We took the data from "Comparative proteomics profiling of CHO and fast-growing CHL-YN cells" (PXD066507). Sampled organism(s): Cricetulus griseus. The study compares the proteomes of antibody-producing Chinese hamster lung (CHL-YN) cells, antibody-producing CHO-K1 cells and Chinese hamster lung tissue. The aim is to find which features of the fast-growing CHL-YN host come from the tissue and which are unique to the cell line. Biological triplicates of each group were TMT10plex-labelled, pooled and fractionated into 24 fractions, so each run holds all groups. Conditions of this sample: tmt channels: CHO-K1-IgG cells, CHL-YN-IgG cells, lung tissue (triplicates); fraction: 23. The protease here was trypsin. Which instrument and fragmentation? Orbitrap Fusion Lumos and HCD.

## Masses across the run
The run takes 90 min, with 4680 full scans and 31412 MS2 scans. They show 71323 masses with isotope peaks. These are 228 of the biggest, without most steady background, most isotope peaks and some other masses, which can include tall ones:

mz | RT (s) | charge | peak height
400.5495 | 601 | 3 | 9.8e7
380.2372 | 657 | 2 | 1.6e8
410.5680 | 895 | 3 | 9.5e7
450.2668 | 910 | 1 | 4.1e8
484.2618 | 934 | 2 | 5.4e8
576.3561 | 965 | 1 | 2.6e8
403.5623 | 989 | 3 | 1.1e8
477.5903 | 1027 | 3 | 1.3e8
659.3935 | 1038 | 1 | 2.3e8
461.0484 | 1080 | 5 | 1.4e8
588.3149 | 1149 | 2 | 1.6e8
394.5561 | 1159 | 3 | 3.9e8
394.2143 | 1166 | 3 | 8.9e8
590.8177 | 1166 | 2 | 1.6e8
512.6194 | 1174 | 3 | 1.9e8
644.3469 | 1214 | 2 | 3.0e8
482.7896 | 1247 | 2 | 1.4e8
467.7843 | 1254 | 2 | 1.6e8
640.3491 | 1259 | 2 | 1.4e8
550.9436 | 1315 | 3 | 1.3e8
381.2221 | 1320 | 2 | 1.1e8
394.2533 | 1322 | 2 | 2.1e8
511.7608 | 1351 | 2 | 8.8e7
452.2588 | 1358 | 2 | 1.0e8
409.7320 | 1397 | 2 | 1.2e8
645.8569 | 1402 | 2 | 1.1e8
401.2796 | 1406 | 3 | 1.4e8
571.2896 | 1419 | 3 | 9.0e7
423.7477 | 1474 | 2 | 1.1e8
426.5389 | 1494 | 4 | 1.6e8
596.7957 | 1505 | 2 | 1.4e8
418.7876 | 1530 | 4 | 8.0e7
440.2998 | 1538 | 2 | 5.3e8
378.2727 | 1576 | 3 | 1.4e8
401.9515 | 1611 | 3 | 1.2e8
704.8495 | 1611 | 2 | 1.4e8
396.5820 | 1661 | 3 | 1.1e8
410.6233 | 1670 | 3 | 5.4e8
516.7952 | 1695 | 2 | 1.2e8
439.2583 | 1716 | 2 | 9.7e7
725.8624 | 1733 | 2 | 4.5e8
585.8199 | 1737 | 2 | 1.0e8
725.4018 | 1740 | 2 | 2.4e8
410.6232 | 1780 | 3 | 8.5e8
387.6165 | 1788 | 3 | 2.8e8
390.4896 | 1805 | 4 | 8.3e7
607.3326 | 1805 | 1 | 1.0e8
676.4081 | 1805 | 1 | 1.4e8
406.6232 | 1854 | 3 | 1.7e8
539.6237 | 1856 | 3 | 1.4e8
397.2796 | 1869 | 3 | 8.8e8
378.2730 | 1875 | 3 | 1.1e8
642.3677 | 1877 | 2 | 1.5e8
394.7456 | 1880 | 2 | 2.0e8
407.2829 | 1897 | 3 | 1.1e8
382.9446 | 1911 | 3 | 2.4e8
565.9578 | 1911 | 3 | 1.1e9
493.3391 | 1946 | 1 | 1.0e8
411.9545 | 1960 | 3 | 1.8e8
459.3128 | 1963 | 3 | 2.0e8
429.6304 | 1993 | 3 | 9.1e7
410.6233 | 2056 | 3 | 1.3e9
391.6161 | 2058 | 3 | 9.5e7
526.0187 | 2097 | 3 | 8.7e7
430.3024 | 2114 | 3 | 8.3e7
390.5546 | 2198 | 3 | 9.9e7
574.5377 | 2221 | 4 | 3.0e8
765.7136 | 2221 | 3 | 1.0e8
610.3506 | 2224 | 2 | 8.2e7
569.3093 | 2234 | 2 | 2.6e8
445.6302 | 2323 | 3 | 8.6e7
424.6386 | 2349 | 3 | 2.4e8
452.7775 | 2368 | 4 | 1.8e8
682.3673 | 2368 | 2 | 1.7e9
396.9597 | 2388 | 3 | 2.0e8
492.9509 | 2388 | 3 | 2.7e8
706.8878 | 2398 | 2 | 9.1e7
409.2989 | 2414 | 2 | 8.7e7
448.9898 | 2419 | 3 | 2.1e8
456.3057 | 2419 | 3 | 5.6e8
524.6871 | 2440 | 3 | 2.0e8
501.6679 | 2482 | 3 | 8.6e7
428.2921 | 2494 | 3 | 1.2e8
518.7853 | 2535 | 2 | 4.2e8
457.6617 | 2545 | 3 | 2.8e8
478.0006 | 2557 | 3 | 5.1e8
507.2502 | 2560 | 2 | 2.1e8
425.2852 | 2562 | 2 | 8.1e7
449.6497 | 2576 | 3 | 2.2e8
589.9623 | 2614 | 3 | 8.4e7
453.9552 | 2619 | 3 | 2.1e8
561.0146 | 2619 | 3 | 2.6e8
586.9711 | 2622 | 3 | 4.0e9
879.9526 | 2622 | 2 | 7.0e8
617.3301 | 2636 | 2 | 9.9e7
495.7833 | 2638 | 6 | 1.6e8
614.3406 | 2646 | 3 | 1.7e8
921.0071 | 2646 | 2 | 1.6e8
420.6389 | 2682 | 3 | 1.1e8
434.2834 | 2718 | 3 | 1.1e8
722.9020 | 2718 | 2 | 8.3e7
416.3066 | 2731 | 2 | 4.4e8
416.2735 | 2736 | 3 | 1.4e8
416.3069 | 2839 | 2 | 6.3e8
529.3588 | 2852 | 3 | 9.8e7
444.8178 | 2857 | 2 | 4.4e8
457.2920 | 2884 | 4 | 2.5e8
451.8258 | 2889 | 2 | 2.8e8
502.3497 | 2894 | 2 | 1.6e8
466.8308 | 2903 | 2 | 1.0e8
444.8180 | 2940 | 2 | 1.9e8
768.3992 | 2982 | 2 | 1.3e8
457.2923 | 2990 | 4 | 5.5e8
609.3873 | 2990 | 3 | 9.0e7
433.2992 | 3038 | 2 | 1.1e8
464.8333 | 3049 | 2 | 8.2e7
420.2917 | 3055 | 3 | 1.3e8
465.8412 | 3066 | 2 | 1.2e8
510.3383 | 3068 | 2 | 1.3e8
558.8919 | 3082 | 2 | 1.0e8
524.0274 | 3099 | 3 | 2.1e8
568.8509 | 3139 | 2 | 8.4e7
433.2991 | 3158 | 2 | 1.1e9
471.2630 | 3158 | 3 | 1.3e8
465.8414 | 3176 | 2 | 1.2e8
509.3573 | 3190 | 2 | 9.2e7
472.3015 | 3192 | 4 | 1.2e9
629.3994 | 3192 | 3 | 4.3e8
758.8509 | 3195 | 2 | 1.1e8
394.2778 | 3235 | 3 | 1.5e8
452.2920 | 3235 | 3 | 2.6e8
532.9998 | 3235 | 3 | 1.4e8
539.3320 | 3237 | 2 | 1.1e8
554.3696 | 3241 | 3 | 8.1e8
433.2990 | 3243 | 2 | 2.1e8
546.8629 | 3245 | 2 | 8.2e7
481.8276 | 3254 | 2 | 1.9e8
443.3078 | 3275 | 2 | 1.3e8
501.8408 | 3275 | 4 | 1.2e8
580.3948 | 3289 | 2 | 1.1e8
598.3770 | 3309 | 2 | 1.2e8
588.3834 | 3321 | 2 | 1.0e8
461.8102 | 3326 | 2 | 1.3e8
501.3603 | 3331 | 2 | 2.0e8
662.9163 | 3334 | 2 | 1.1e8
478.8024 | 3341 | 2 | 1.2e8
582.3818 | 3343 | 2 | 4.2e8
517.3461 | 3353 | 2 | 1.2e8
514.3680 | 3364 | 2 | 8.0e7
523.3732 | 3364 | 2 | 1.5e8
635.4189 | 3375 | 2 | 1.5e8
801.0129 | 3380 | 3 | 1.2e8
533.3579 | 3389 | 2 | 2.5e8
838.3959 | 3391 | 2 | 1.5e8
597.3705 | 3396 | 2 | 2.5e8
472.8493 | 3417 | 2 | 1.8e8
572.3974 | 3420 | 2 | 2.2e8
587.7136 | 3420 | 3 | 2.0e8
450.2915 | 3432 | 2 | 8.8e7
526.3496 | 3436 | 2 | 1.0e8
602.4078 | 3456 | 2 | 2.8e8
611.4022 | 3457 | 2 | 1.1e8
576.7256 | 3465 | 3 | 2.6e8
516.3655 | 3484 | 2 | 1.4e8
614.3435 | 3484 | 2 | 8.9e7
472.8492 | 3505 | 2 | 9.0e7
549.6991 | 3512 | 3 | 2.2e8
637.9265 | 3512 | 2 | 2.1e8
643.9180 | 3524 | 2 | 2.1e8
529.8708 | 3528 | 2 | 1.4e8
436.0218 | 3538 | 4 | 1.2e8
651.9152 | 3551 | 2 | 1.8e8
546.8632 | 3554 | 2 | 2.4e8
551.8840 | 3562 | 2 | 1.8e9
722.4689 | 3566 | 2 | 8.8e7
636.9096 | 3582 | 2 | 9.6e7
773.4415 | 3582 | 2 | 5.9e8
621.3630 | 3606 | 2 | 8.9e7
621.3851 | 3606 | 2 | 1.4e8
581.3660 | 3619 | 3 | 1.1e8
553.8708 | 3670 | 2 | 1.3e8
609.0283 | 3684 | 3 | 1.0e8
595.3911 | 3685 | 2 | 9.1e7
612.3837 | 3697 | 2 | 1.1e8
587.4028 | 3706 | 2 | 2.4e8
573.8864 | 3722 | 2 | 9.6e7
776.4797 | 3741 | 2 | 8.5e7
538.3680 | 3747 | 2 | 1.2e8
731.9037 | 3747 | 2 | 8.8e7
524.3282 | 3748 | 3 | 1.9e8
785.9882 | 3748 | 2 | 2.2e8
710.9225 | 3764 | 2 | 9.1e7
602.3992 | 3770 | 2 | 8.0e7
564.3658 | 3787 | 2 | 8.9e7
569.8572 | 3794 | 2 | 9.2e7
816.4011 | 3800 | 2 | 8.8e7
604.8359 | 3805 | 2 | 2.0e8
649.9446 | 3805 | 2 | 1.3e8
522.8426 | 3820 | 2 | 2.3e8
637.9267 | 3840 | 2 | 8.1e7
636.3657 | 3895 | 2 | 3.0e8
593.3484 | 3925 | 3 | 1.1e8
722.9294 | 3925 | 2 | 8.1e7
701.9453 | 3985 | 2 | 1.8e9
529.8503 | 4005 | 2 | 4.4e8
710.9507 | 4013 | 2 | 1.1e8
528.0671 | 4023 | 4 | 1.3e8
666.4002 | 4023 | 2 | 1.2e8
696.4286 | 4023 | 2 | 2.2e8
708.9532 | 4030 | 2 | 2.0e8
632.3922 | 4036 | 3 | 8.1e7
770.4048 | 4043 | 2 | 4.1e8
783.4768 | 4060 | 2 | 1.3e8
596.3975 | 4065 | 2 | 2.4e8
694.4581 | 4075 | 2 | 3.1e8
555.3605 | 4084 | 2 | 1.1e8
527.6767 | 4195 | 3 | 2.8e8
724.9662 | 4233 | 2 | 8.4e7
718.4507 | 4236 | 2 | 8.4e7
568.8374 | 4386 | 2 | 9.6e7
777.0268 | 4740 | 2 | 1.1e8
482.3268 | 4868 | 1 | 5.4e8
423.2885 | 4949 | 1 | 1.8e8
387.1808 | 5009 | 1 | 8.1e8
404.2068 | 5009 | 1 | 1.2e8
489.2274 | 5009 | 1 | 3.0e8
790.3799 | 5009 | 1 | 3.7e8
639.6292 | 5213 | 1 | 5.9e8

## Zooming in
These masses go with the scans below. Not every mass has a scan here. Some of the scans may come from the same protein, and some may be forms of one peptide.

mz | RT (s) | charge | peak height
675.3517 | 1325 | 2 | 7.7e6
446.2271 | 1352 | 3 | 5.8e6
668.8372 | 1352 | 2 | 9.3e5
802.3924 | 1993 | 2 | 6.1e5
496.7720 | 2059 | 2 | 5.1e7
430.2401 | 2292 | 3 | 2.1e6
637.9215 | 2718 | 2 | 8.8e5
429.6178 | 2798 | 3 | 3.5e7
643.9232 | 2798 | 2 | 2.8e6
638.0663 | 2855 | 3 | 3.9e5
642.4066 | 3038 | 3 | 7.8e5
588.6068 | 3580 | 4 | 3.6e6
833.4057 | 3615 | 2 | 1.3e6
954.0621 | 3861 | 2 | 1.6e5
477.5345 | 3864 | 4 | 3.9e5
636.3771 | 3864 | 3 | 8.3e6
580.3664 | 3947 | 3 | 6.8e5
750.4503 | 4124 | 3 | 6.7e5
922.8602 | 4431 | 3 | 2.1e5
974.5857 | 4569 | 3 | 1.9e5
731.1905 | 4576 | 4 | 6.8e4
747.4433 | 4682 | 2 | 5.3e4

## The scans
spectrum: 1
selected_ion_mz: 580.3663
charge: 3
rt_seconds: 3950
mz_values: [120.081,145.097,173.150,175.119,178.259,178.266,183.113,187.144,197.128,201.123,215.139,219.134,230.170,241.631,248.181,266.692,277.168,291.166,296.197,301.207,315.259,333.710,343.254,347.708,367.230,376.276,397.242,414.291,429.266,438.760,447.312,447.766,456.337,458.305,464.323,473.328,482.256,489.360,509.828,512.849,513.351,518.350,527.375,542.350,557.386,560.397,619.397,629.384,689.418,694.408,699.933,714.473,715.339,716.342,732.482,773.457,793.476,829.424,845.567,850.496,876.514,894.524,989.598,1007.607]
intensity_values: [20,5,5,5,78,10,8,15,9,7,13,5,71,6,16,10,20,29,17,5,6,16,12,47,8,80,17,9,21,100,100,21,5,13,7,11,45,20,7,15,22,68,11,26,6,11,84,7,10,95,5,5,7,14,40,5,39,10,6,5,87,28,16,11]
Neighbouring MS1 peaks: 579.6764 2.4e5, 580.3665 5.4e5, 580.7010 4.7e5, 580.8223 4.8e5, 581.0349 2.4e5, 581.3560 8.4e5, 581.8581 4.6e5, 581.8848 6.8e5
Best match: [TMT6plex]-HDVIVTIITAAK[TMT6plex] - almost certain, 99%
Protein: PDS5 cohesin associated factor A (Pds5a, A0A8C2LFI0)
What each peak is: VT-H2O internal = 183.113, TI-CO internal = 187.144, TI-H2O internal = 197.128, VT internal = 201.123, TI internal = 215.139, intact tag = 230.170, b2^2 = 241.631, b3^2 = 291.166, b4^2 = 347.708, b1 = 367.230, y1 = 376.276, b5^2 = 397.242, b6-H2O^2 = 438.760, y2 = 447.312, b6^2 = 447.766, b2 = 482.256, y3 = 518.350, y4 = 619.397, b4 = 694.408, y5-H2O = 714.473, y5 = 732.482, b5 = 793.476, y6 = 845.567, b6-H2O = 876.514, b6 = 894.524, b7-H2O = 989.598, b7 = 1007.607

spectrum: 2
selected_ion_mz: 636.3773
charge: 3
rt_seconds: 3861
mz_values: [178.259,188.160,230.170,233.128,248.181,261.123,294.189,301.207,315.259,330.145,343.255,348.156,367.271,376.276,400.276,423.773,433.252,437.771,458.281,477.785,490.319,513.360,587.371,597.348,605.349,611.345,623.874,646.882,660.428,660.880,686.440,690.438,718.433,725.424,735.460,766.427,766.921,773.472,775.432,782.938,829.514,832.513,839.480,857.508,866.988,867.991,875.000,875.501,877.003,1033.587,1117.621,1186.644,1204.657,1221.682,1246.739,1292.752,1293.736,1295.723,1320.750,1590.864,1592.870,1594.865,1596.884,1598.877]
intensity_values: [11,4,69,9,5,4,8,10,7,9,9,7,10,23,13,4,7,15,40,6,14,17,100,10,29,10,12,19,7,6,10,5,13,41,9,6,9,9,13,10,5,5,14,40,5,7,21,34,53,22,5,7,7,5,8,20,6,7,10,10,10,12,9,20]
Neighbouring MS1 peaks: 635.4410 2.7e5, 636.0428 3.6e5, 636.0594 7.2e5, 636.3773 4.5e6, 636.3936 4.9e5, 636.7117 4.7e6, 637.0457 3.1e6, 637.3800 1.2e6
Best match: [TMT6plex]-LDFLRPYSVPNK[TMT6plex] - almost certain, 99%
Protein: Proteasome subunit beta (Psmb7, G3I9D3)
What each peak is: intact tag = 230.170, PY-CO internal = 233.128, PY internal = 261.123, y3^2 = 294.189, a1 = 315.259, PYS-H2O internal = 330.145, b1 = 343.255, PYS internal = 348.156, y1 = 376.276, b5^2 = 437.771, b2 = 458.281, b6-NH3^2 = 477.785, y2 = 490.319, y3 = 587.371, b3 = 605.349, b8^2 = 611.345, b9^2 = 660.880, y4 = 686.440, a4 = 690.438, b4 = 718.433, y10^2 = 725.424, b11^2 = 766.427, b11^2 iso1 = 766.921, y5 = 773.472, y11^2 = 782.938, b5-NH3 = 857.508, y7 = 1033.587, b7-NH3 = 1117.621, b8-NH3 = 1204.657, b8 = 1221.682, a9 = 1292.752, b9 = 1320.750

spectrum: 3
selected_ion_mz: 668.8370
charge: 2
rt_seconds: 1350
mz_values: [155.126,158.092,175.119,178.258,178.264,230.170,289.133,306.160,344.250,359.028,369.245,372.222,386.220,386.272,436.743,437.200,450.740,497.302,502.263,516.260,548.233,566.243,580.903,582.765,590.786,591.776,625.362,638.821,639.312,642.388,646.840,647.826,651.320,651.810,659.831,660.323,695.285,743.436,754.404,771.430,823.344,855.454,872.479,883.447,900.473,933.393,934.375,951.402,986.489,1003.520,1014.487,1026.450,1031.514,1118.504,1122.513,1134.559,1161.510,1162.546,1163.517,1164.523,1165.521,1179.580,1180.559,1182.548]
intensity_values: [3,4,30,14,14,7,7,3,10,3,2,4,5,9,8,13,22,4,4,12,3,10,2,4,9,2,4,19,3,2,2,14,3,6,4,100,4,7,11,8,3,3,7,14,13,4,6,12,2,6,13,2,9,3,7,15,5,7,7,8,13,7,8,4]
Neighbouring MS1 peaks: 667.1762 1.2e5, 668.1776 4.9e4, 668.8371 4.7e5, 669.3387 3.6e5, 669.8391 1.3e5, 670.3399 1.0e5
Best match: [TMT6plex]-RQQEEMMR - almost certain, 99%
Protein: Non-POU domain-containing octamer-binding protein (Nono, A0A8C2L8F1)
What each peak is: y1-NH3 = 158.092, y1 = 175.119, intact tag = 230.170, y2-NH3 = 289.133, y2 = 306.160, b4^2 = 386.220, b1 = 386.272, y3 = 437.200, b5^2 = 450.740, b2-NH3 = 497.302, b6^2 = 516.260, y4-H2O = 548.233, y4 = 566.243, b3-NH3 = 625.362, b3 = 642.388, parent-H2O^2 = 659.831, parent-NH3^2 = 660.323, y5 = 695.285, a4 = 743.436, b4-NH3 = 754.404, b4 = 771.430, y6 = 823.344, a5 = 872.479, b5-NH3 = 883.447, b5 = 900.473, y7-H2O = 933.393, y7-NH3 = 934.375, y7 = 951.402, a6 = 1003.520, b6-NH3 = 1014.487, b6 = 1031.514, a7 = 1134.559, b7 = 1162.546

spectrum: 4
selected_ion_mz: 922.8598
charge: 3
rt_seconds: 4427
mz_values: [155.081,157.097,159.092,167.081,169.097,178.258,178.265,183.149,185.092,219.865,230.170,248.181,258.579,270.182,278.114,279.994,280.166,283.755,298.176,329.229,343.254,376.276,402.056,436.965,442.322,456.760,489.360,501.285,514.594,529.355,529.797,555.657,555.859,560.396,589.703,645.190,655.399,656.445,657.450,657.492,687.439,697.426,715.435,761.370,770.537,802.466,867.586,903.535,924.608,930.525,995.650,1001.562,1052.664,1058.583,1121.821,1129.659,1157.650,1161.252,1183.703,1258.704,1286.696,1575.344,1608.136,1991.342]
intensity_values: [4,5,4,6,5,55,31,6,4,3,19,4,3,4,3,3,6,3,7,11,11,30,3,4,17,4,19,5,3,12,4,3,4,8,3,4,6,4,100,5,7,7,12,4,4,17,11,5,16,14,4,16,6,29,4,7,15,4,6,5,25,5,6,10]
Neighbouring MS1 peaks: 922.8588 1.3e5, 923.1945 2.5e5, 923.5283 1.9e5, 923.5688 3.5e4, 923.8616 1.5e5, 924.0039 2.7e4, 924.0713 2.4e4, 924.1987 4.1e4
Best match: [TMT6plex]-IVSWSQAGVEPSIMGAGPIPAIK[TMT6plex] - almost certain, 99%
Protein: Acetyl-CoA acetyltransferase, cytosolic (LOC100760000, G3HGP4)
What each peak is: GP internal = 155.081, GV internal = 157.097, immonium W = 159.092, PS-H2O internal = 167.081, PA internal = 169.097, PS internal = 185.092, intact tag = 230.170, PSI-H2O internal = 280.166, PSI internal = 298.176, y4^2 = 329.229, b1 = 343.254, y1 = 376.276, b2 = 442.322, y2 = 489.360, b3 = 529.355, y3 = 560.396, y4 = 657.450, a4 = 687.439, b4-H2O = 697.426, b4 = 715.435, y5 = 770.537, b5 = 802.466, y6 = 867.586, y7 = 924.608, b6 = 930.525, y8 = 995.650, b7 = 1001.562, y9 = 1052.664, b8 = 1058.583, a9 = 1129.659, b9 = 1157.650, y10 = 1183.703, a10 = 1258.704, b10 = 1286.696

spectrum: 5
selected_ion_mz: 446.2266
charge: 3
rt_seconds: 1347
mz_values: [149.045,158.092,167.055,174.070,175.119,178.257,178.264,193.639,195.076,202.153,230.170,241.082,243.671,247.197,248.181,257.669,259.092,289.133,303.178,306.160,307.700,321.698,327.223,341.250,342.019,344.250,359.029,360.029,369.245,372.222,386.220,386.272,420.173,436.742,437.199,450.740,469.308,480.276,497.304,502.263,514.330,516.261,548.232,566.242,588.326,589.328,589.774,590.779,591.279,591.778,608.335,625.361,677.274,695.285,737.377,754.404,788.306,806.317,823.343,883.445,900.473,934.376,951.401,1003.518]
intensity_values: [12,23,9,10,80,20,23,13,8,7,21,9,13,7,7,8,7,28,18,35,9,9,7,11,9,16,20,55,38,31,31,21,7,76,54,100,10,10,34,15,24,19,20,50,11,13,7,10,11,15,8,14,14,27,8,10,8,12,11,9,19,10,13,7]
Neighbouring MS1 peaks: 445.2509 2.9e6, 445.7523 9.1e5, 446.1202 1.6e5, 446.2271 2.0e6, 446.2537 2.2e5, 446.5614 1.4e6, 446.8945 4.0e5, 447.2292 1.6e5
Same neutral mass as scan 3, in a different charge state and at about the same time. Shared peaks include that scan's b6^2, y1, y2, y3, y4, y5, y6 and y7.
Best match: [TMT6plex]-RQQEEMMR - almost certain, 99%
Protein: Non-POU domain-containing octamer-binding protein (Nono, A0A8C2L8F1)
What each peak is: y1-NH3 = 158.092, y1 = 175.119, b1^2 = 193.639, intact tag = 230.170, EE-H2O internal = 241.082, b2^2 = 257.669, EE internal = 259.092, y2-NH3 = 289.133, y2 = 306.160, b3^2 = 321.698, b4^2 = 386.220, b1 = 386.272, y3-NH3 = 420.173, y3 = 437.199, b5^2 = 450.740, b2-NH3 = 497.304, b2 = 514.330, b6^2 = 516.261, y4-H2O = 548.232, y4 = 566.242, b3-NH3 = 625.361, y5-H2O = 677.274, y5 = 695.285, b4-NH3 = 754.404, y6-NH3 = 806.317, y6 = 823.343, b5-NH3 = 883.445, b5 = 900.473, y7-NH3 = 934.376, y7 = 951.401

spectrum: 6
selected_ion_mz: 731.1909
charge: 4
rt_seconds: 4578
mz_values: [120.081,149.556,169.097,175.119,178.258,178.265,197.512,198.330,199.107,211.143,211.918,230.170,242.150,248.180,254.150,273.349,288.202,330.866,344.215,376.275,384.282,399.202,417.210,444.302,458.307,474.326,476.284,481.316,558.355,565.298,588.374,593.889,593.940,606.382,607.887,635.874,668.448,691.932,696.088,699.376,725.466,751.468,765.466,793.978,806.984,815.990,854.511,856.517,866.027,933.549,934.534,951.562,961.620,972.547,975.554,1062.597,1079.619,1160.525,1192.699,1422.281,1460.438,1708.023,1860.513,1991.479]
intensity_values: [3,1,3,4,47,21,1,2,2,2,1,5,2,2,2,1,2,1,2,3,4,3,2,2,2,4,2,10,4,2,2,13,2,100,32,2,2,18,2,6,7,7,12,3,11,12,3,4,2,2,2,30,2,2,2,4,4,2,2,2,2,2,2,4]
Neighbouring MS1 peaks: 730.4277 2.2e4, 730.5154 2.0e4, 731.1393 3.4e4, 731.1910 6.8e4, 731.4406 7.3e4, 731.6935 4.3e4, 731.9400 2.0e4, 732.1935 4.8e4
Best match: [TMT6plex]-GGIFK[TMT6plex]PGVPAFTVLQPEGPLAVLR - almost certain, 99%
Protein: Folylpolyglutamate synthase, mitochondrial (FPGS, Q924L9)
What each peak is: immonium F = 120.081, y1 = 175.119, intact tag = 230.170, PGV internal = 254.150, y2 = 288.202, b2 = 344.215, PAFT internal = 417.210, y4 = 458.307, y9^2 = 476.284, b5^2 = 481.316, b7^2 = 558.355, PEGPLA internal = 565.298, b8^2 = 607.887, y6 = 668.448, b10^2 = 691.932, y7 = 725.466, b11^2 = 765.466, b12-H2O^2 = 806.984, b12^2 = 815.990, y8 = 854.511, b13-H2O^2 = 856.517, y9-H2O = 933.549, y9-NH3 = 934.534, y9 = 951.562, b5 = 961.620, y19-NH3^2 = 972.547, y10-NH3 = 1062.597, y10 = 1079.619, y11 = 1192.699

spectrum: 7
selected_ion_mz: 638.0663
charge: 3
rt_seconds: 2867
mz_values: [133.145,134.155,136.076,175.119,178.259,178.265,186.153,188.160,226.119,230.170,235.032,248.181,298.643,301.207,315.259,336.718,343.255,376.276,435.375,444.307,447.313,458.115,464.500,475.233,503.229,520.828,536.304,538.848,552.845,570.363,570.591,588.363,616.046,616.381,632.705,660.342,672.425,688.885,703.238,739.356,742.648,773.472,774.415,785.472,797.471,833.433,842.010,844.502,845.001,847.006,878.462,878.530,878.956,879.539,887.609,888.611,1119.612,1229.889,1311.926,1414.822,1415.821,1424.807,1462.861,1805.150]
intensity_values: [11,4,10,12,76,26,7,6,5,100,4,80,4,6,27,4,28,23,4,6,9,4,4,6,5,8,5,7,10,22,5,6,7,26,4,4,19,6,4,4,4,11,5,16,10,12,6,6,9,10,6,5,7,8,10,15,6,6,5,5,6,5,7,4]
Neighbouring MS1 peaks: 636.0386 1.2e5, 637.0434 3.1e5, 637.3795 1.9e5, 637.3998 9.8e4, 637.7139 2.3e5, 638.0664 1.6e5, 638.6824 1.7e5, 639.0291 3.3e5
Best match: [TMT6plex]-LPLK[TMT6plex]NDTPQAK[TMT6plex] - more likely than not, 75%
Protein: Zinc finger CCHC domain-containing protein 9 (Zcchc9, G3I7B9), if the peptide is right
What each peak is: intact tag = 230.170, a1 = 315.259, y4^2 = 336.718, b1 = 343.255, y1 = 376.276, y2 = 447.313, b6^2 = 570.363, y4 = 672.425, y5 = 773.472, y10^2 = 785.472, PLK[TMT6plex]ND internal = 797.471

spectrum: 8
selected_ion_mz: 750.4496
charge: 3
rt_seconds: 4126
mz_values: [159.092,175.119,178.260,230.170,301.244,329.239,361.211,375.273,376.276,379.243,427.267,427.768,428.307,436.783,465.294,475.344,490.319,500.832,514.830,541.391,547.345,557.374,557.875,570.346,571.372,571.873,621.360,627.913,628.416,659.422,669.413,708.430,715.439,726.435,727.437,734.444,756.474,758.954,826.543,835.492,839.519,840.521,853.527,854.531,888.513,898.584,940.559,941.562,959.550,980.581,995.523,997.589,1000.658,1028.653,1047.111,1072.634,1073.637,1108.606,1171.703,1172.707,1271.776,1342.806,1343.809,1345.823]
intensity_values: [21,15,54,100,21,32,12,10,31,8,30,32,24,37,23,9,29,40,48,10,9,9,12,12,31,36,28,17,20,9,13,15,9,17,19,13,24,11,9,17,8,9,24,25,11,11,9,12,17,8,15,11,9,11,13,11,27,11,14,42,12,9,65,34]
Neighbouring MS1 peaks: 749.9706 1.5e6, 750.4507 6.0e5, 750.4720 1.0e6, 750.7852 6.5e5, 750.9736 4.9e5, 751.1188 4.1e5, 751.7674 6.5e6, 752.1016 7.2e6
Best match: [TMT6plex]-GLK[TMT6plex]DGVILC[Carbamidomethyl]TLMNK[TMT6plex] - almost certain, 99%
Protein: Calponin (H671_5g15061, A0A061HZQ6)
What each peak is: intact tag = 230.170, y1 = 376.276, b4^2 = 436.783, b5^2 = 465.294, y2 = 490.319, b6^2 = 514.830, b7^2 = 571.372, b7^2 iso1 = 571.873, y3 = 621.360, b8^2 = 627.913, b8^2 iso1 = 628.416, y4 = 734.444, y5 = 835.492, y6 = 995.523, a6 = 1000.658, b6 = 1028.653, y7 = 1108.606

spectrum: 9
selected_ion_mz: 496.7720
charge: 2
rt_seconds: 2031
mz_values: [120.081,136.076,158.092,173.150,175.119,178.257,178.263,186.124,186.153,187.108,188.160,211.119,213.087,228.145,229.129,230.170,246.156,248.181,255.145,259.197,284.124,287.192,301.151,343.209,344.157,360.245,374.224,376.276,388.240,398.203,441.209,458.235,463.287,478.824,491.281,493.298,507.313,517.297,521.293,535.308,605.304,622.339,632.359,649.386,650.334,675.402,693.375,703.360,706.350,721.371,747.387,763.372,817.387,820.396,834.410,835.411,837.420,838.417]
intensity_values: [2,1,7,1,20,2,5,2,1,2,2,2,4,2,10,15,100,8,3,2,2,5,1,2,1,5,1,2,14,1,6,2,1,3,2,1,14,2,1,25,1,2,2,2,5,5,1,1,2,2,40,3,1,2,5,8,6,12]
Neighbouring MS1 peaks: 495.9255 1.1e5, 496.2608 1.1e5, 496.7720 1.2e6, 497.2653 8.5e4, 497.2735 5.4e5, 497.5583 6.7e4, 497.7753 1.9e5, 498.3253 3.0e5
Best match: [TMT6plex]-GTFPDAR - almost certain, 99%
Protein: Non-POU domain-containing octamer-binding protein (Nono, A0A8C2L8F1)
What each peak is: immonium F = 120.081, y1-NH3 = 158.092, y1 = 175.119, PD internal = 213.087, y2-H2O = 228.145, y2-NH3 = 229.129, intact tag = 230.170, y2 = 246.156, a1 = 259.197, PDA internal = 284.124, b1 = 287.192, y3-NH3 = 344.157, a2 = 360.245, b2 = 388.240, y4-NH3 = 441.209, y4 = 458.235, a3 = 507.313, b3-H2O = 517.297, b3 = 535.308, y5 = 605.304, b4 = 632.359, y6 = 706.350, b5 = 747.387

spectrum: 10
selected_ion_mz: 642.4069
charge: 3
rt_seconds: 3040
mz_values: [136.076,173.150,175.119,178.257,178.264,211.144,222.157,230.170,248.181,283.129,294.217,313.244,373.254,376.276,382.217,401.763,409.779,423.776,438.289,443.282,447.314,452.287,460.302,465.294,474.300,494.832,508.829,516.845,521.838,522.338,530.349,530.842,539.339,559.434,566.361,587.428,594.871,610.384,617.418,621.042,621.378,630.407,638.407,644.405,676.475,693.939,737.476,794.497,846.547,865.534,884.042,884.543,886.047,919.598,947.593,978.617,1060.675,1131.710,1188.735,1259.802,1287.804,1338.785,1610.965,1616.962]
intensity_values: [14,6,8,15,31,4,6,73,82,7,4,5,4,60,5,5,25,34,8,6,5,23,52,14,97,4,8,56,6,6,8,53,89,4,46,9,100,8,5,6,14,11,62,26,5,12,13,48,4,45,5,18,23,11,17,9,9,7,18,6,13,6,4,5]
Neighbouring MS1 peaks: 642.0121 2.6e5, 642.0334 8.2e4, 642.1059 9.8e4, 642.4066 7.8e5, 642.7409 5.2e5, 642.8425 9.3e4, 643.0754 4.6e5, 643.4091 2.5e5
Best match: [TMT6plex]-K[TMT6plex]TGTTIAGVVYK[TMT6plex] - almost certain, 99%
Protein: Proteasome subunit beta (Psmb7, G3I9D3)
What each peak is: immonium Y = 136.076, intact tag = 230.170, b1^2 = 294.217, b3^2 = 373.254, y1 = 376.276, b4^2 = 423.776, b5-H2O^2 = 465.294, b5^2 = 474.300, b6-H2O^2 = 521.838, b6-H2O^2 iso1 = 522.338, b6^2 = 530.842, y2 = 539.339, a1 = 559.434, b7^2 = 566.361, b1 = 587.428, b8^2 = 594.871, y3-NH3 = 621.378, y3 = 638.407, b9^2 = 644.405, b10^2 = 693.939, y4 = 737.476, y5 = 794.497, b4 = 846.547, y6 = 865.534, a5 = 919.598, b5 = 947.593, y7 = 978.617, b6 = 1060.675, b7 = 1131.710, b8 = 1188.735, a9 = 1259.802, b9 = 1287.804, y11 = 1338.785

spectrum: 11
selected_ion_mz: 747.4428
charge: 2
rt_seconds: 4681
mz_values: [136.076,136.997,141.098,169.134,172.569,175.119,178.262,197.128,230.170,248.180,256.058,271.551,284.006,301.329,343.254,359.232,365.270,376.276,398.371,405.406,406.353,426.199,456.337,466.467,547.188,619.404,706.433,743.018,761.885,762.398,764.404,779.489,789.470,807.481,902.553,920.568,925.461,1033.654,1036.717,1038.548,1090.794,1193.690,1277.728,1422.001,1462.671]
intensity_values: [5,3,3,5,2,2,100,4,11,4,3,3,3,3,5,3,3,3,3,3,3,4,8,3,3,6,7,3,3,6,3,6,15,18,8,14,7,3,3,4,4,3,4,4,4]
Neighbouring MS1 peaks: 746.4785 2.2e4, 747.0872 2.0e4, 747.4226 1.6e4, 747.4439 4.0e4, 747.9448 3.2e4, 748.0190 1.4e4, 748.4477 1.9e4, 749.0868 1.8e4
Best match: [TMT6plex]-IIYSTLLQNSI - almost certain, 99%
Protein: Mitochondrial outer membrane protein SLC25A46 (Slc25a46, A0A061IGV5)
What each peak is: immonium Y = 136.076, intact tag = 230.170, b1 = 343.254, b2 = 456.337, b3 = 619.404, b4 = 706.433, a5 = 779.489, b5-H2O = 789.470, b5 = 807.481, b6-H2O = 902.553, b6 = 920.568, b7 = 1033.654, y9 = 1038.548

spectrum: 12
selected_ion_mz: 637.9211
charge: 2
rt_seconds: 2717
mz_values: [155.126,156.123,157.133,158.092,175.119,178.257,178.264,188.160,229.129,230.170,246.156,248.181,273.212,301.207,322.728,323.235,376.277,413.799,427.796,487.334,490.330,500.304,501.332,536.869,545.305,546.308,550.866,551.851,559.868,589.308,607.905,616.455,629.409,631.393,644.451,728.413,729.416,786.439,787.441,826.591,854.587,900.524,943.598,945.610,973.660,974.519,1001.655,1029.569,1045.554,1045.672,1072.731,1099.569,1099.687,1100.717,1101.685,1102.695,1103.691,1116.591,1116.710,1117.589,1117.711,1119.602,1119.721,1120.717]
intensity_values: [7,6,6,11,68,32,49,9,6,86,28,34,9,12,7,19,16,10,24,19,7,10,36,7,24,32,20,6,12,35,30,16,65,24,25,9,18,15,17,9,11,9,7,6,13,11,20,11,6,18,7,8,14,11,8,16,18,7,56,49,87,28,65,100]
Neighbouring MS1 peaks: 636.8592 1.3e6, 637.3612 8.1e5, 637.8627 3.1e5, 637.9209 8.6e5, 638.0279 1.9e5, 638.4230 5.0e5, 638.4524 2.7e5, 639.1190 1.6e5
Best match: [TMT6plex]-GK[TMT6plex]PLFVR - more likely than not, 80%
Protein: Cytochrome b-c1 complex subunit Rieske, mitochondrial (LOC100759002, A0A8C2LKR8), if the peptide is right
What each peak is: y1-NH3 = 158.092, y1 = 175.119, intact tag = 230.170, b4^2 = 427.796, b5^2 = 501.332, b6^2 = 550.866, a2 = 616.455, parent-NH3^2 = 629.409, y5 = 631.393, b2 = 644.451, a4 = 826.591, b4 = 854.587, a5 = 973.660, b5 = 1001.655, a6 = 1072.731, b6 = 1100.717

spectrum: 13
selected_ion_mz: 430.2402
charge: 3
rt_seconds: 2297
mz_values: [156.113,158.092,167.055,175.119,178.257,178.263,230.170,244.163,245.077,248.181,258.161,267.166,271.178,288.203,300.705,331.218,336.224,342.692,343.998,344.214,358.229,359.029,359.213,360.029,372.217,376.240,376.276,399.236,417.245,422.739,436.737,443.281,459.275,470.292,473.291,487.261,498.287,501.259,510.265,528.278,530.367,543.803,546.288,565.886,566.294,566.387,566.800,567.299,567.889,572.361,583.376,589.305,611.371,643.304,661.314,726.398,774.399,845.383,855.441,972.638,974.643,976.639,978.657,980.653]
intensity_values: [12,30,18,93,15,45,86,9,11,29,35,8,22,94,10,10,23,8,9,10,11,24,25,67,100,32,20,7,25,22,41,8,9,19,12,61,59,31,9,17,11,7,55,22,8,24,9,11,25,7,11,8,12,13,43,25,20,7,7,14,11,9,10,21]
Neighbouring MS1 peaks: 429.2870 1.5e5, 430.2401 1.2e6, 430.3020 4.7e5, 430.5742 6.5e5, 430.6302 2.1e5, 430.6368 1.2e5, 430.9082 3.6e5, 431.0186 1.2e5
Best match: [TMT6plex]-ERLDEELR - almost certain, 99%
Protein: Coronin (H671_7g18649, A0A061HW82)
What each peak is: y1-NH3 = 158.092, y1 = 175.119, intact tag = 230.170, DE internal = 245.077, b2^2 = 258.161, y2-NH3 = 271.178, y2 = 288.203, a1 = 331.218, b1 = 359.213, b4^2 = 372.217, y3-H2O = 399.236, y3 = 417.245, b5^2 = 436.737, b2-NH3 = 498.287, b6^2 = 501.259, y4-H2O = 528.278, y4 = 546.288, b3-NH3 = 611.371, y5-H2O = 643.304, y5 = 661.314, b4-NH3 = 726.398, y6 = 774.399, b5-NH3 = 855.441

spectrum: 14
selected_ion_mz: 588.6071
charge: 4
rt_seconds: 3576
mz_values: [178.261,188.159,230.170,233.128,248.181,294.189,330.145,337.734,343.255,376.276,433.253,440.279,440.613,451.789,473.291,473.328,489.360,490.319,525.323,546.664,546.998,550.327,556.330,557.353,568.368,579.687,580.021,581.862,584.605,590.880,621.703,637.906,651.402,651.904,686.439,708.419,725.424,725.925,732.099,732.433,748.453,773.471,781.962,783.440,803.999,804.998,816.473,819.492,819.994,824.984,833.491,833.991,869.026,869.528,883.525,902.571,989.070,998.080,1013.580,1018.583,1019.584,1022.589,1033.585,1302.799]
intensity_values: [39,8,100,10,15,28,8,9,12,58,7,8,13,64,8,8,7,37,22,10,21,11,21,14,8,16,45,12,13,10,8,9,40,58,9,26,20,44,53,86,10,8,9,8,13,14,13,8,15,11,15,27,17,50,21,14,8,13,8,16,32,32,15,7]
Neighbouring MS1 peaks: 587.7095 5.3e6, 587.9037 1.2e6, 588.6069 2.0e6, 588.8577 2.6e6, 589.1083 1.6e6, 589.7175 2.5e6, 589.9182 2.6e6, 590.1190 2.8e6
Relative to scan 2, this peptide measures about 444.29 Da heavier. Shared peaks include scan 2's y1, y2, y3^2, y4, y5, y7 and y10^2. Shifted by that mass, divided by the ion's charge: that scan's b2 to 902.571 (b4 here), b8^2 to 833.491 (b10^2 here).
Best match: [TMT6plex]-SK[TMT6plex]LDFLRPYSVPNK[TMT6plex] - almost certain, 99%
Protein: Proteasome subunit beta (Psmb7, G3I9D3)
What each peak is: intact tag = 230.170, y3^2 = 294.189, b2^2 = 337.734, y1 = 376.276, b7^3 = 440.279, b4^2 = 451.789, y2-NH3 = 473.291, y2 = 490.319, b5^2 = 525.323, b6^2 = 581.862, b7-NH3^2 = 651.402, b7-NH3^2 iso1 = 651.904, y4 = 686.439, y10^2 = 725.424, y5 = 773.471, b10-NH3^2 = 824.984, b10^2 = 833.491, b10^2 iso1 = 833.991, b4 = 902.571, y7 = 1033.585

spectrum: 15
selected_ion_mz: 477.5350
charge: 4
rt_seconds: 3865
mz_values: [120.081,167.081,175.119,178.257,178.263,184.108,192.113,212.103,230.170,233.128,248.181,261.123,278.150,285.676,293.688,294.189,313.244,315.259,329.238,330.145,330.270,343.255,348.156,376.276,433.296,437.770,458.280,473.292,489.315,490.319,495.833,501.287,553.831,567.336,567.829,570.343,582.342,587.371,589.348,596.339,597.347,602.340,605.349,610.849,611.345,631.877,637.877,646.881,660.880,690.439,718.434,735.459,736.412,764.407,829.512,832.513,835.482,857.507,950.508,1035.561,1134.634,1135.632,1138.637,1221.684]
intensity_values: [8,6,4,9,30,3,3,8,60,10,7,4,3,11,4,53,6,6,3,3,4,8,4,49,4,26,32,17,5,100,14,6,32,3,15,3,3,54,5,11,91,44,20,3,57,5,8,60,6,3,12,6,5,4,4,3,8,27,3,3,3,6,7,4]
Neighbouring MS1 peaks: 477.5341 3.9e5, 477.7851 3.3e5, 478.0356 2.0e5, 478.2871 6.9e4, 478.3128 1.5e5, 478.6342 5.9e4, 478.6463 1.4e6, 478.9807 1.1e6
The same neutral mass as scan 2, at another charge and at about the same time. Shared peaks include that scan's b5^2, b8, b8^2, b9^2, y1, y2, y3 and y3^2.
Best match: [TMT6plex]-LDFLRPYSVPNK[TMT6plex] - almost certain, 99%
Protein: Proteasome subunit beta (Psmb7, G3I9D3)
What each peak is: immonium F = 120.081, PN-CO internal = 184.108, PN internal = 212.103, intact tag = 230.170, PY-CO internal = 233.128, PY internal = 261.123, y3-NH3^2 = 285.676, y3^2 = 294.189, a1 = 315.259, PYS-H2O internal = 330.145, b1 = 343.255, PYS internal = 348.156, y1 = 376.276, b5^2 = 437.770, b2 = 458.280, y2-NH3 = 473.292, y2 = 490.319, b7^2 = 567.829, y3-NH3 = 570.343, y3 = 587.371, b8-H2O^2 = 602.340, b3 = 605.349, b8^2 = 611.345, b9^2 = 660.880, a4 = 690.439, b4 = 718.434, b5-NH3 = 857.507, b8 = 1221.684

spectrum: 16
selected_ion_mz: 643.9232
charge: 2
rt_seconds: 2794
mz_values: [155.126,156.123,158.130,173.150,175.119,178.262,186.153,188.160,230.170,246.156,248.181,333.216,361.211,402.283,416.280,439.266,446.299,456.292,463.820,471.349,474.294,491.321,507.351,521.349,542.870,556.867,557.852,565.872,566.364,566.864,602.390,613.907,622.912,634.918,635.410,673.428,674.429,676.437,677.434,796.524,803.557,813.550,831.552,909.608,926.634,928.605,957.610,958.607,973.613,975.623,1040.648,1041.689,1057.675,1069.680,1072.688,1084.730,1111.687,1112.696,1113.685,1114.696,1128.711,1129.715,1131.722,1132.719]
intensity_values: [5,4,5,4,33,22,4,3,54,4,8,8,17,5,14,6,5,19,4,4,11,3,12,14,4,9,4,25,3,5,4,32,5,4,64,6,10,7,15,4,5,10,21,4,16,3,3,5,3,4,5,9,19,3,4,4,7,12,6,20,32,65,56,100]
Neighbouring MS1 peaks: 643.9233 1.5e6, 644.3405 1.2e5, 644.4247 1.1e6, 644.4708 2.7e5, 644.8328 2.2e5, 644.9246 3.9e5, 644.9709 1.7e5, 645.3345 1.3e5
Best match: [TMT6plex]-MLK[TMT6plex]PLAR - almost certain, 99%
Protein: Acetyl-CoA acetyltransferase, cytosolic (LOC100760000, G3HGP4)
What each peak is: y1 = 175.119, intact tag = 230.170, y2 = 246.156, a1 = 333.216, b1 = 361.211, y4-NH3 = 439.266, a2 = 446.299, y4 = 456.292, y6^2 = 463.820, b2 = 474.294, b5^2 = 521.349, b6^2 = 556.867, parent-H2O^2 = 634.918, parent-NH3^2 = 635.410, y5-NH3 = 796.524, a3 = 803.557, y5 = 813.550, b3 = 831.552, y6-NH3 = 909.608, y6 = 926.634, b4 = 928.605, b5 = 1041.689

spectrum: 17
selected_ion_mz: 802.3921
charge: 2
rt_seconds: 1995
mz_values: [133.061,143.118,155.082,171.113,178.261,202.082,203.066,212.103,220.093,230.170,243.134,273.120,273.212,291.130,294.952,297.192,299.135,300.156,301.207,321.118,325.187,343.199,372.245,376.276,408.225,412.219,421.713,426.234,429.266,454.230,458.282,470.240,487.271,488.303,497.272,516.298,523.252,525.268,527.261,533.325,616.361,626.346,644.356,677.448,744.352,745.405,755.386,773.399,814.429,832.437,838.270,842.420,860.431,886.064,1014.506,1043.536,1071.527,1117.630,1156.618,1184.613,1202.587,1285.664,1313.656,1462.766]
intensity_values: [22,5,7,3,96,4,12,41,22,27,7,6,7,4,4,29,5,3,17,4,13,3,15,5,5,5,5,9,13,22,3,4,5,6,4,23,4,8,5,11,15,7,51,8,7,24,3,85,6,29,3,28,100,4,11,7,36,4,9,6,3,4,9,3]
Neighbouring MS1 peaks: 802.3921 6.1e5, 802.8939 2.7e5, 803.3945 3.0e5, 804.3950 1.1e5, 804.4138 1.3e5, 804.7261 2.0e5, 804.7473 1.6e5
Best match: [TMT6plex]-AAGSQESPGGLEASN - almost certain, 99%
Protein: PDS5 cohesin associated factor A (Pds5a, A0A8C2LFI0)
What each peak is: y1 = 133.061, GL-CO internal = 143.118, PG internal = 155.082, GL internal = 171.113, y2-H2O = 202.082, y2-NH3 = 203.066, PGG internal = 212.103, y2 = 220.093, intact tag = 230.170, LE internal = 243.134, y3-H2O = 273.120, a1 = 273.212, y3 = 291.130, SPGG internal = 299.135, GLE internal = 300.156, b1 = 301.207, PGGL internal = 325.187, b2 = 372.245, b3 = 429.266, PGGLE internal = 454.230, a4 = 488.303, b4 = 516.298, PGGLEA internal = 525.268, a5 = 616.361, b5-H2O = 626.346, b5 = 644.356, y8 = 744.352, a6 = 745.405, b6-H2O = 755.386, b6 = 773.399, a7 = 832.437, b7-H2O = 842.420, b7 = 860.431, b9 = 1014.506, a10 = 1043.536, b10 = 1071.527, a11 = 1156.618, b11 = 1184.613, a12 = 1285.664, b12 = 1313.656

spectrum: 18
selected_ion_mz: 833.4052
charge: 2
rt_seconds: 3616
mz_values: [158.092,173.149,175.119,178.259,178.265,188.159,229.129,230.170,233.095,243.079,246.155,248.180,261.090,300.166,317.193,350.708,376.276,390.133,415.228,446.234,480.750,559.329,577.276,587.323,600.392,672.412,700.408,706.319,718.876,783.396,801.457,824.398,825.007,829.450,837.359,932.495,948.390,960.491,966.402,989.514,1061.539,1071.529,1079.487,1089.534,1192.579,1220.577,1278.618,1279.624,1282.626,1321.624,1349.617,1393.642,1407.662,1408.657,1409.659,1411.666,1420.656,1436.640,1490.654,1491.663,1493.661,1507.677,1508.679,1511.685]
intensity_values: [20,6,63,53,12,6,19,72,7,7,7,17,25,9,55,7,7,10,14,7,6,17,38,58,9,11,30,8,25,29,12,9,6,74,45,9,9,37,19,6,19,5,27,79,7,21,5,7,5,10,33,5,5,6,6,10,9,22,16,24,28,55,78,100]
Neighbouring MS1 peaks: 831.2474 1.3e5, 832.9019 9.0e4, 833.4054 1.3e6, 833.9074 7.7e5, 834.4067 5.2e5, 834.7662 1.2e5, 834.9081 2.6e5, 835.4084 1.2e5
Best match: [TMT6plex]-EK[Succinyl]LEMEMEAAR - highly likely, 90%
Protein: Non-POU domain-containing octamer-binding protein (Nono, A0A8C2L8F1)
What each peak is: y1-NH3 = 158.092, y1 = 175.119, y2-NH3 = 229.129, intact tag = 230.170, EM-CO internal = 233.095, EM-H2O internal = 243.079, y2 = 246.155, EM internal = 261.090, y3-NH3 = 300.166, y3 = 317.193, EME internal = 390.133, y4 = 446.234, b5^2 = 480.750, a2 = 559.329, y5 = 577.276, b2 = 587.323, a3 = 672.412, b3 = 700.408, y6 = 706.319, a4 = 801.457, parent-H2O^2 = 824.398, b4 = 829.450, y7 = 837.359, a5 = 932.495, y8-H2O = 948.390, b5 = 960.491, y8 = 966.402, a6 = 1061.539, b6-H2O = 1071.529, y9 = 1079.487, b6 = 1089.534, a7 = 1192.579, b7 = 1220.577, a8 = 1321.624, b8 = 1349.617, b9 = 1420.656

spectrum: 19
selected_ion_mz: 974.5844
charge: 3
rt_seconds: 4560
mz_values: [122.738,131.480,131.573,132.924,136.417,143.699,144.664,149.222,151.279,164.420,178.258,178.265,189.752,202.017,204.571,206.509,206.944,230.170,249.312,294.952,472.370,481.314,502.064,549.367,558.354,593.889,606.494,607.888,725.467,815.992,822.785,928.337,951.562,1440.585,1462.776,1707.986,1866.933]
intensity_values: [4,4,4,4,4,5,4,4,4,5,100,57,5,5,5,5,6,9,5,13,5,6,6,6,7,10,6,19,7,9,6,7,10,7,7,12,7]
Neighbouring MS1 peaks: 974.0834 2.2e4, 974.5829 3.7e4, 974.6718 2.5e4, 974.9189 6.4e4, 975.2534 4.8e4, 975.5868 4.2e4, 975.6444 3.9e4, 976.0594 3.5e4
Same neutral mass as scan 6, in a different charge state and at about the same time. Shared peaks include scan 6's b5^2, b7^2, b8^2, b12^2, y7 and y9.
Best match: [TMT6plex]-GGIFK[TMT6plex]PGVPAFTVLQPEGPLAVLR - highly likely, 90%
Protein: Folylpolyglutamate synthase, mitochondrial (FPGS, Q924L9)
What each peak is: intact tag = 230.170, b5^2 = 481.314, b7^2 = 558.354, b8^2 = 607.888, y7 = 725.467, b12^2 = 815.992, y9 = 951.562, y16 = 1707.986

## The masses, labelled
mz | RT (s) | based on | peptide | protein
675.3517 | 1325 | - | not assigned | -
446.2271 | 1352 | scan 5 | [TMT6plex]-RQQEEMMR | Nono
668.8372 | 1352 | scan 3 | [TMT6plex]-RQQEEMMR | Nono
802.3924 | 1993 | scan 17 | [TMT6plex]-AAGSQESPGGLEASN | Pds5a
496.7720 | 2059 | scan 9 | [TMT6plex]-GTFPDAR | Nono
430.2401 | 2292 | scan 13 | [TMT6plex]-ERLDEELR | Coronin (A0A061HW82)
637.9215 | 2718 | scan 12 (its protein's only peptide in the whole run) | [TMT6plex]-GK[TMT6plex]PLFVR (uncertain) | Cytochrome b-c1 complex subunit Rieske, mitochondrial (A0A8C2LKR8), if the peptide is right (rests on one peptide)
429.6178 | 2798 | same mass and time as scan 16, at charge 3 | [TMT6plex]-MLK[TMT6plex]PLAR | Acetyl-CoA acetyltransferase, cytosolic (G3HGP4)
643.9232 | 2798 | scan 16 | [TMT6plex]-MLK[TMT6plex]PLAR | Acetyl-CoA acetyltransferase, cytosolic (G3HGP4)
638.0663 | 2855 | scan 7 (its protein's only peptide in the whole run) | [TMT6plex]-LPLK[TMT6plex]NDTPQAK[TMT6plex] (uncertain) | Zcchc9, if the peptide is right (rests on one peptide)
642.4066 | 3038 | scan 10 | [TMT6plex]-K[TMT6plex]TGTTIAGVVYK[TMT6plex] | Psmb7
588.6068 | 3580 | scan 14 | [TMT6plex]-SK[TMT6plex]LDFLRPYSVPNK[TMT6plex] | Psmb7
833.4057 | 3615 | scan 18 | [TMT6plex]-EK[Succinyl]LEMEMEAAR | Nono
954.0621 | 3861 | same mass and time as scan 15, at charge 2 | [TMT6plex]-LDFLRPYSVPNK[TMT6plex] | Psmb7
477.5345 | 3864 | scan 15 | [TMT6plex]-LDFLRPYSVPNK[TMT6plex] | Psmb7
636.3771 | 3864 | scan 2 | [TMT6plex]-LDFLRPYSVPNK[TMT6plex] | Psmb7
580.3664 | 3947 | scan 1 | [TMT6plex]-HDVIVTIITAAK[TMT6plex] | Pds5a
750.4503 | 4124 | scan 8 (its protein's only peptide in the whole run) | [TMT6plex]-GLK[TMT6plex]DGVILC[Carbamidomethyl]TLMNK[TMT6plex] | Calponin (A0A061HZQ6) (rests on one peptide)
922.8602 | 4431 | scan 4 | [TMT6plex]-IVSWSQAGVEPSIMGAGPIPAIK[TMT6plex] | Acetyl-CoA acetyltransferase, cytosolic (G3HGP4)
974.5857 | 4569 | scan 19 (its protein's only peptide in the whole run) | [TMT6plex]-GGIFK[TMT6plex]PGVPAFTVLQPEGPLAVLR | FPGS (rests on one peptide)
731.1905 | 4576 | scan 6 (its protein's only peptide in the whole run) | [TMT6plex]-GGIFK[TMT6plex]PGVPAFTVLQPEGPLAVLR | FPGS (rests on one peptide)
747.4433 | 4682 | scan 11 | [TMT6plex]-IIYSTLLQNSI | Slc25a46

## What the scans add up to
- Scans 1 and 17: 2 peptides of PDS5 cohesin associated factor A (Pds5a, A0A8C2LFI0). These scans cover residues 377-388 and 1298-1312 of its 1336 residues.
- Scans 2, 10, 14 and 15: 3 peptides of Proteasome subunit beta (Psmb7, G3I9D3). These scans cover residues 41-52 and 224-237 of its 277 residues.
- Scans 3, 5, 9 and 18: 3 peptides of Non-POU domain-containing octamer-binding protein (Nono, A0A8C2L8F1). These scans cover residues 295-305, 358-365 and 373-379 of its 472 residues.
- Scans 4 and 16: 2 peptides of Acetyl-CoA acetyltransferase, cytosolic (LOC100760000, G3HGP4). These scans cover residues 273-302 of its 397 residues.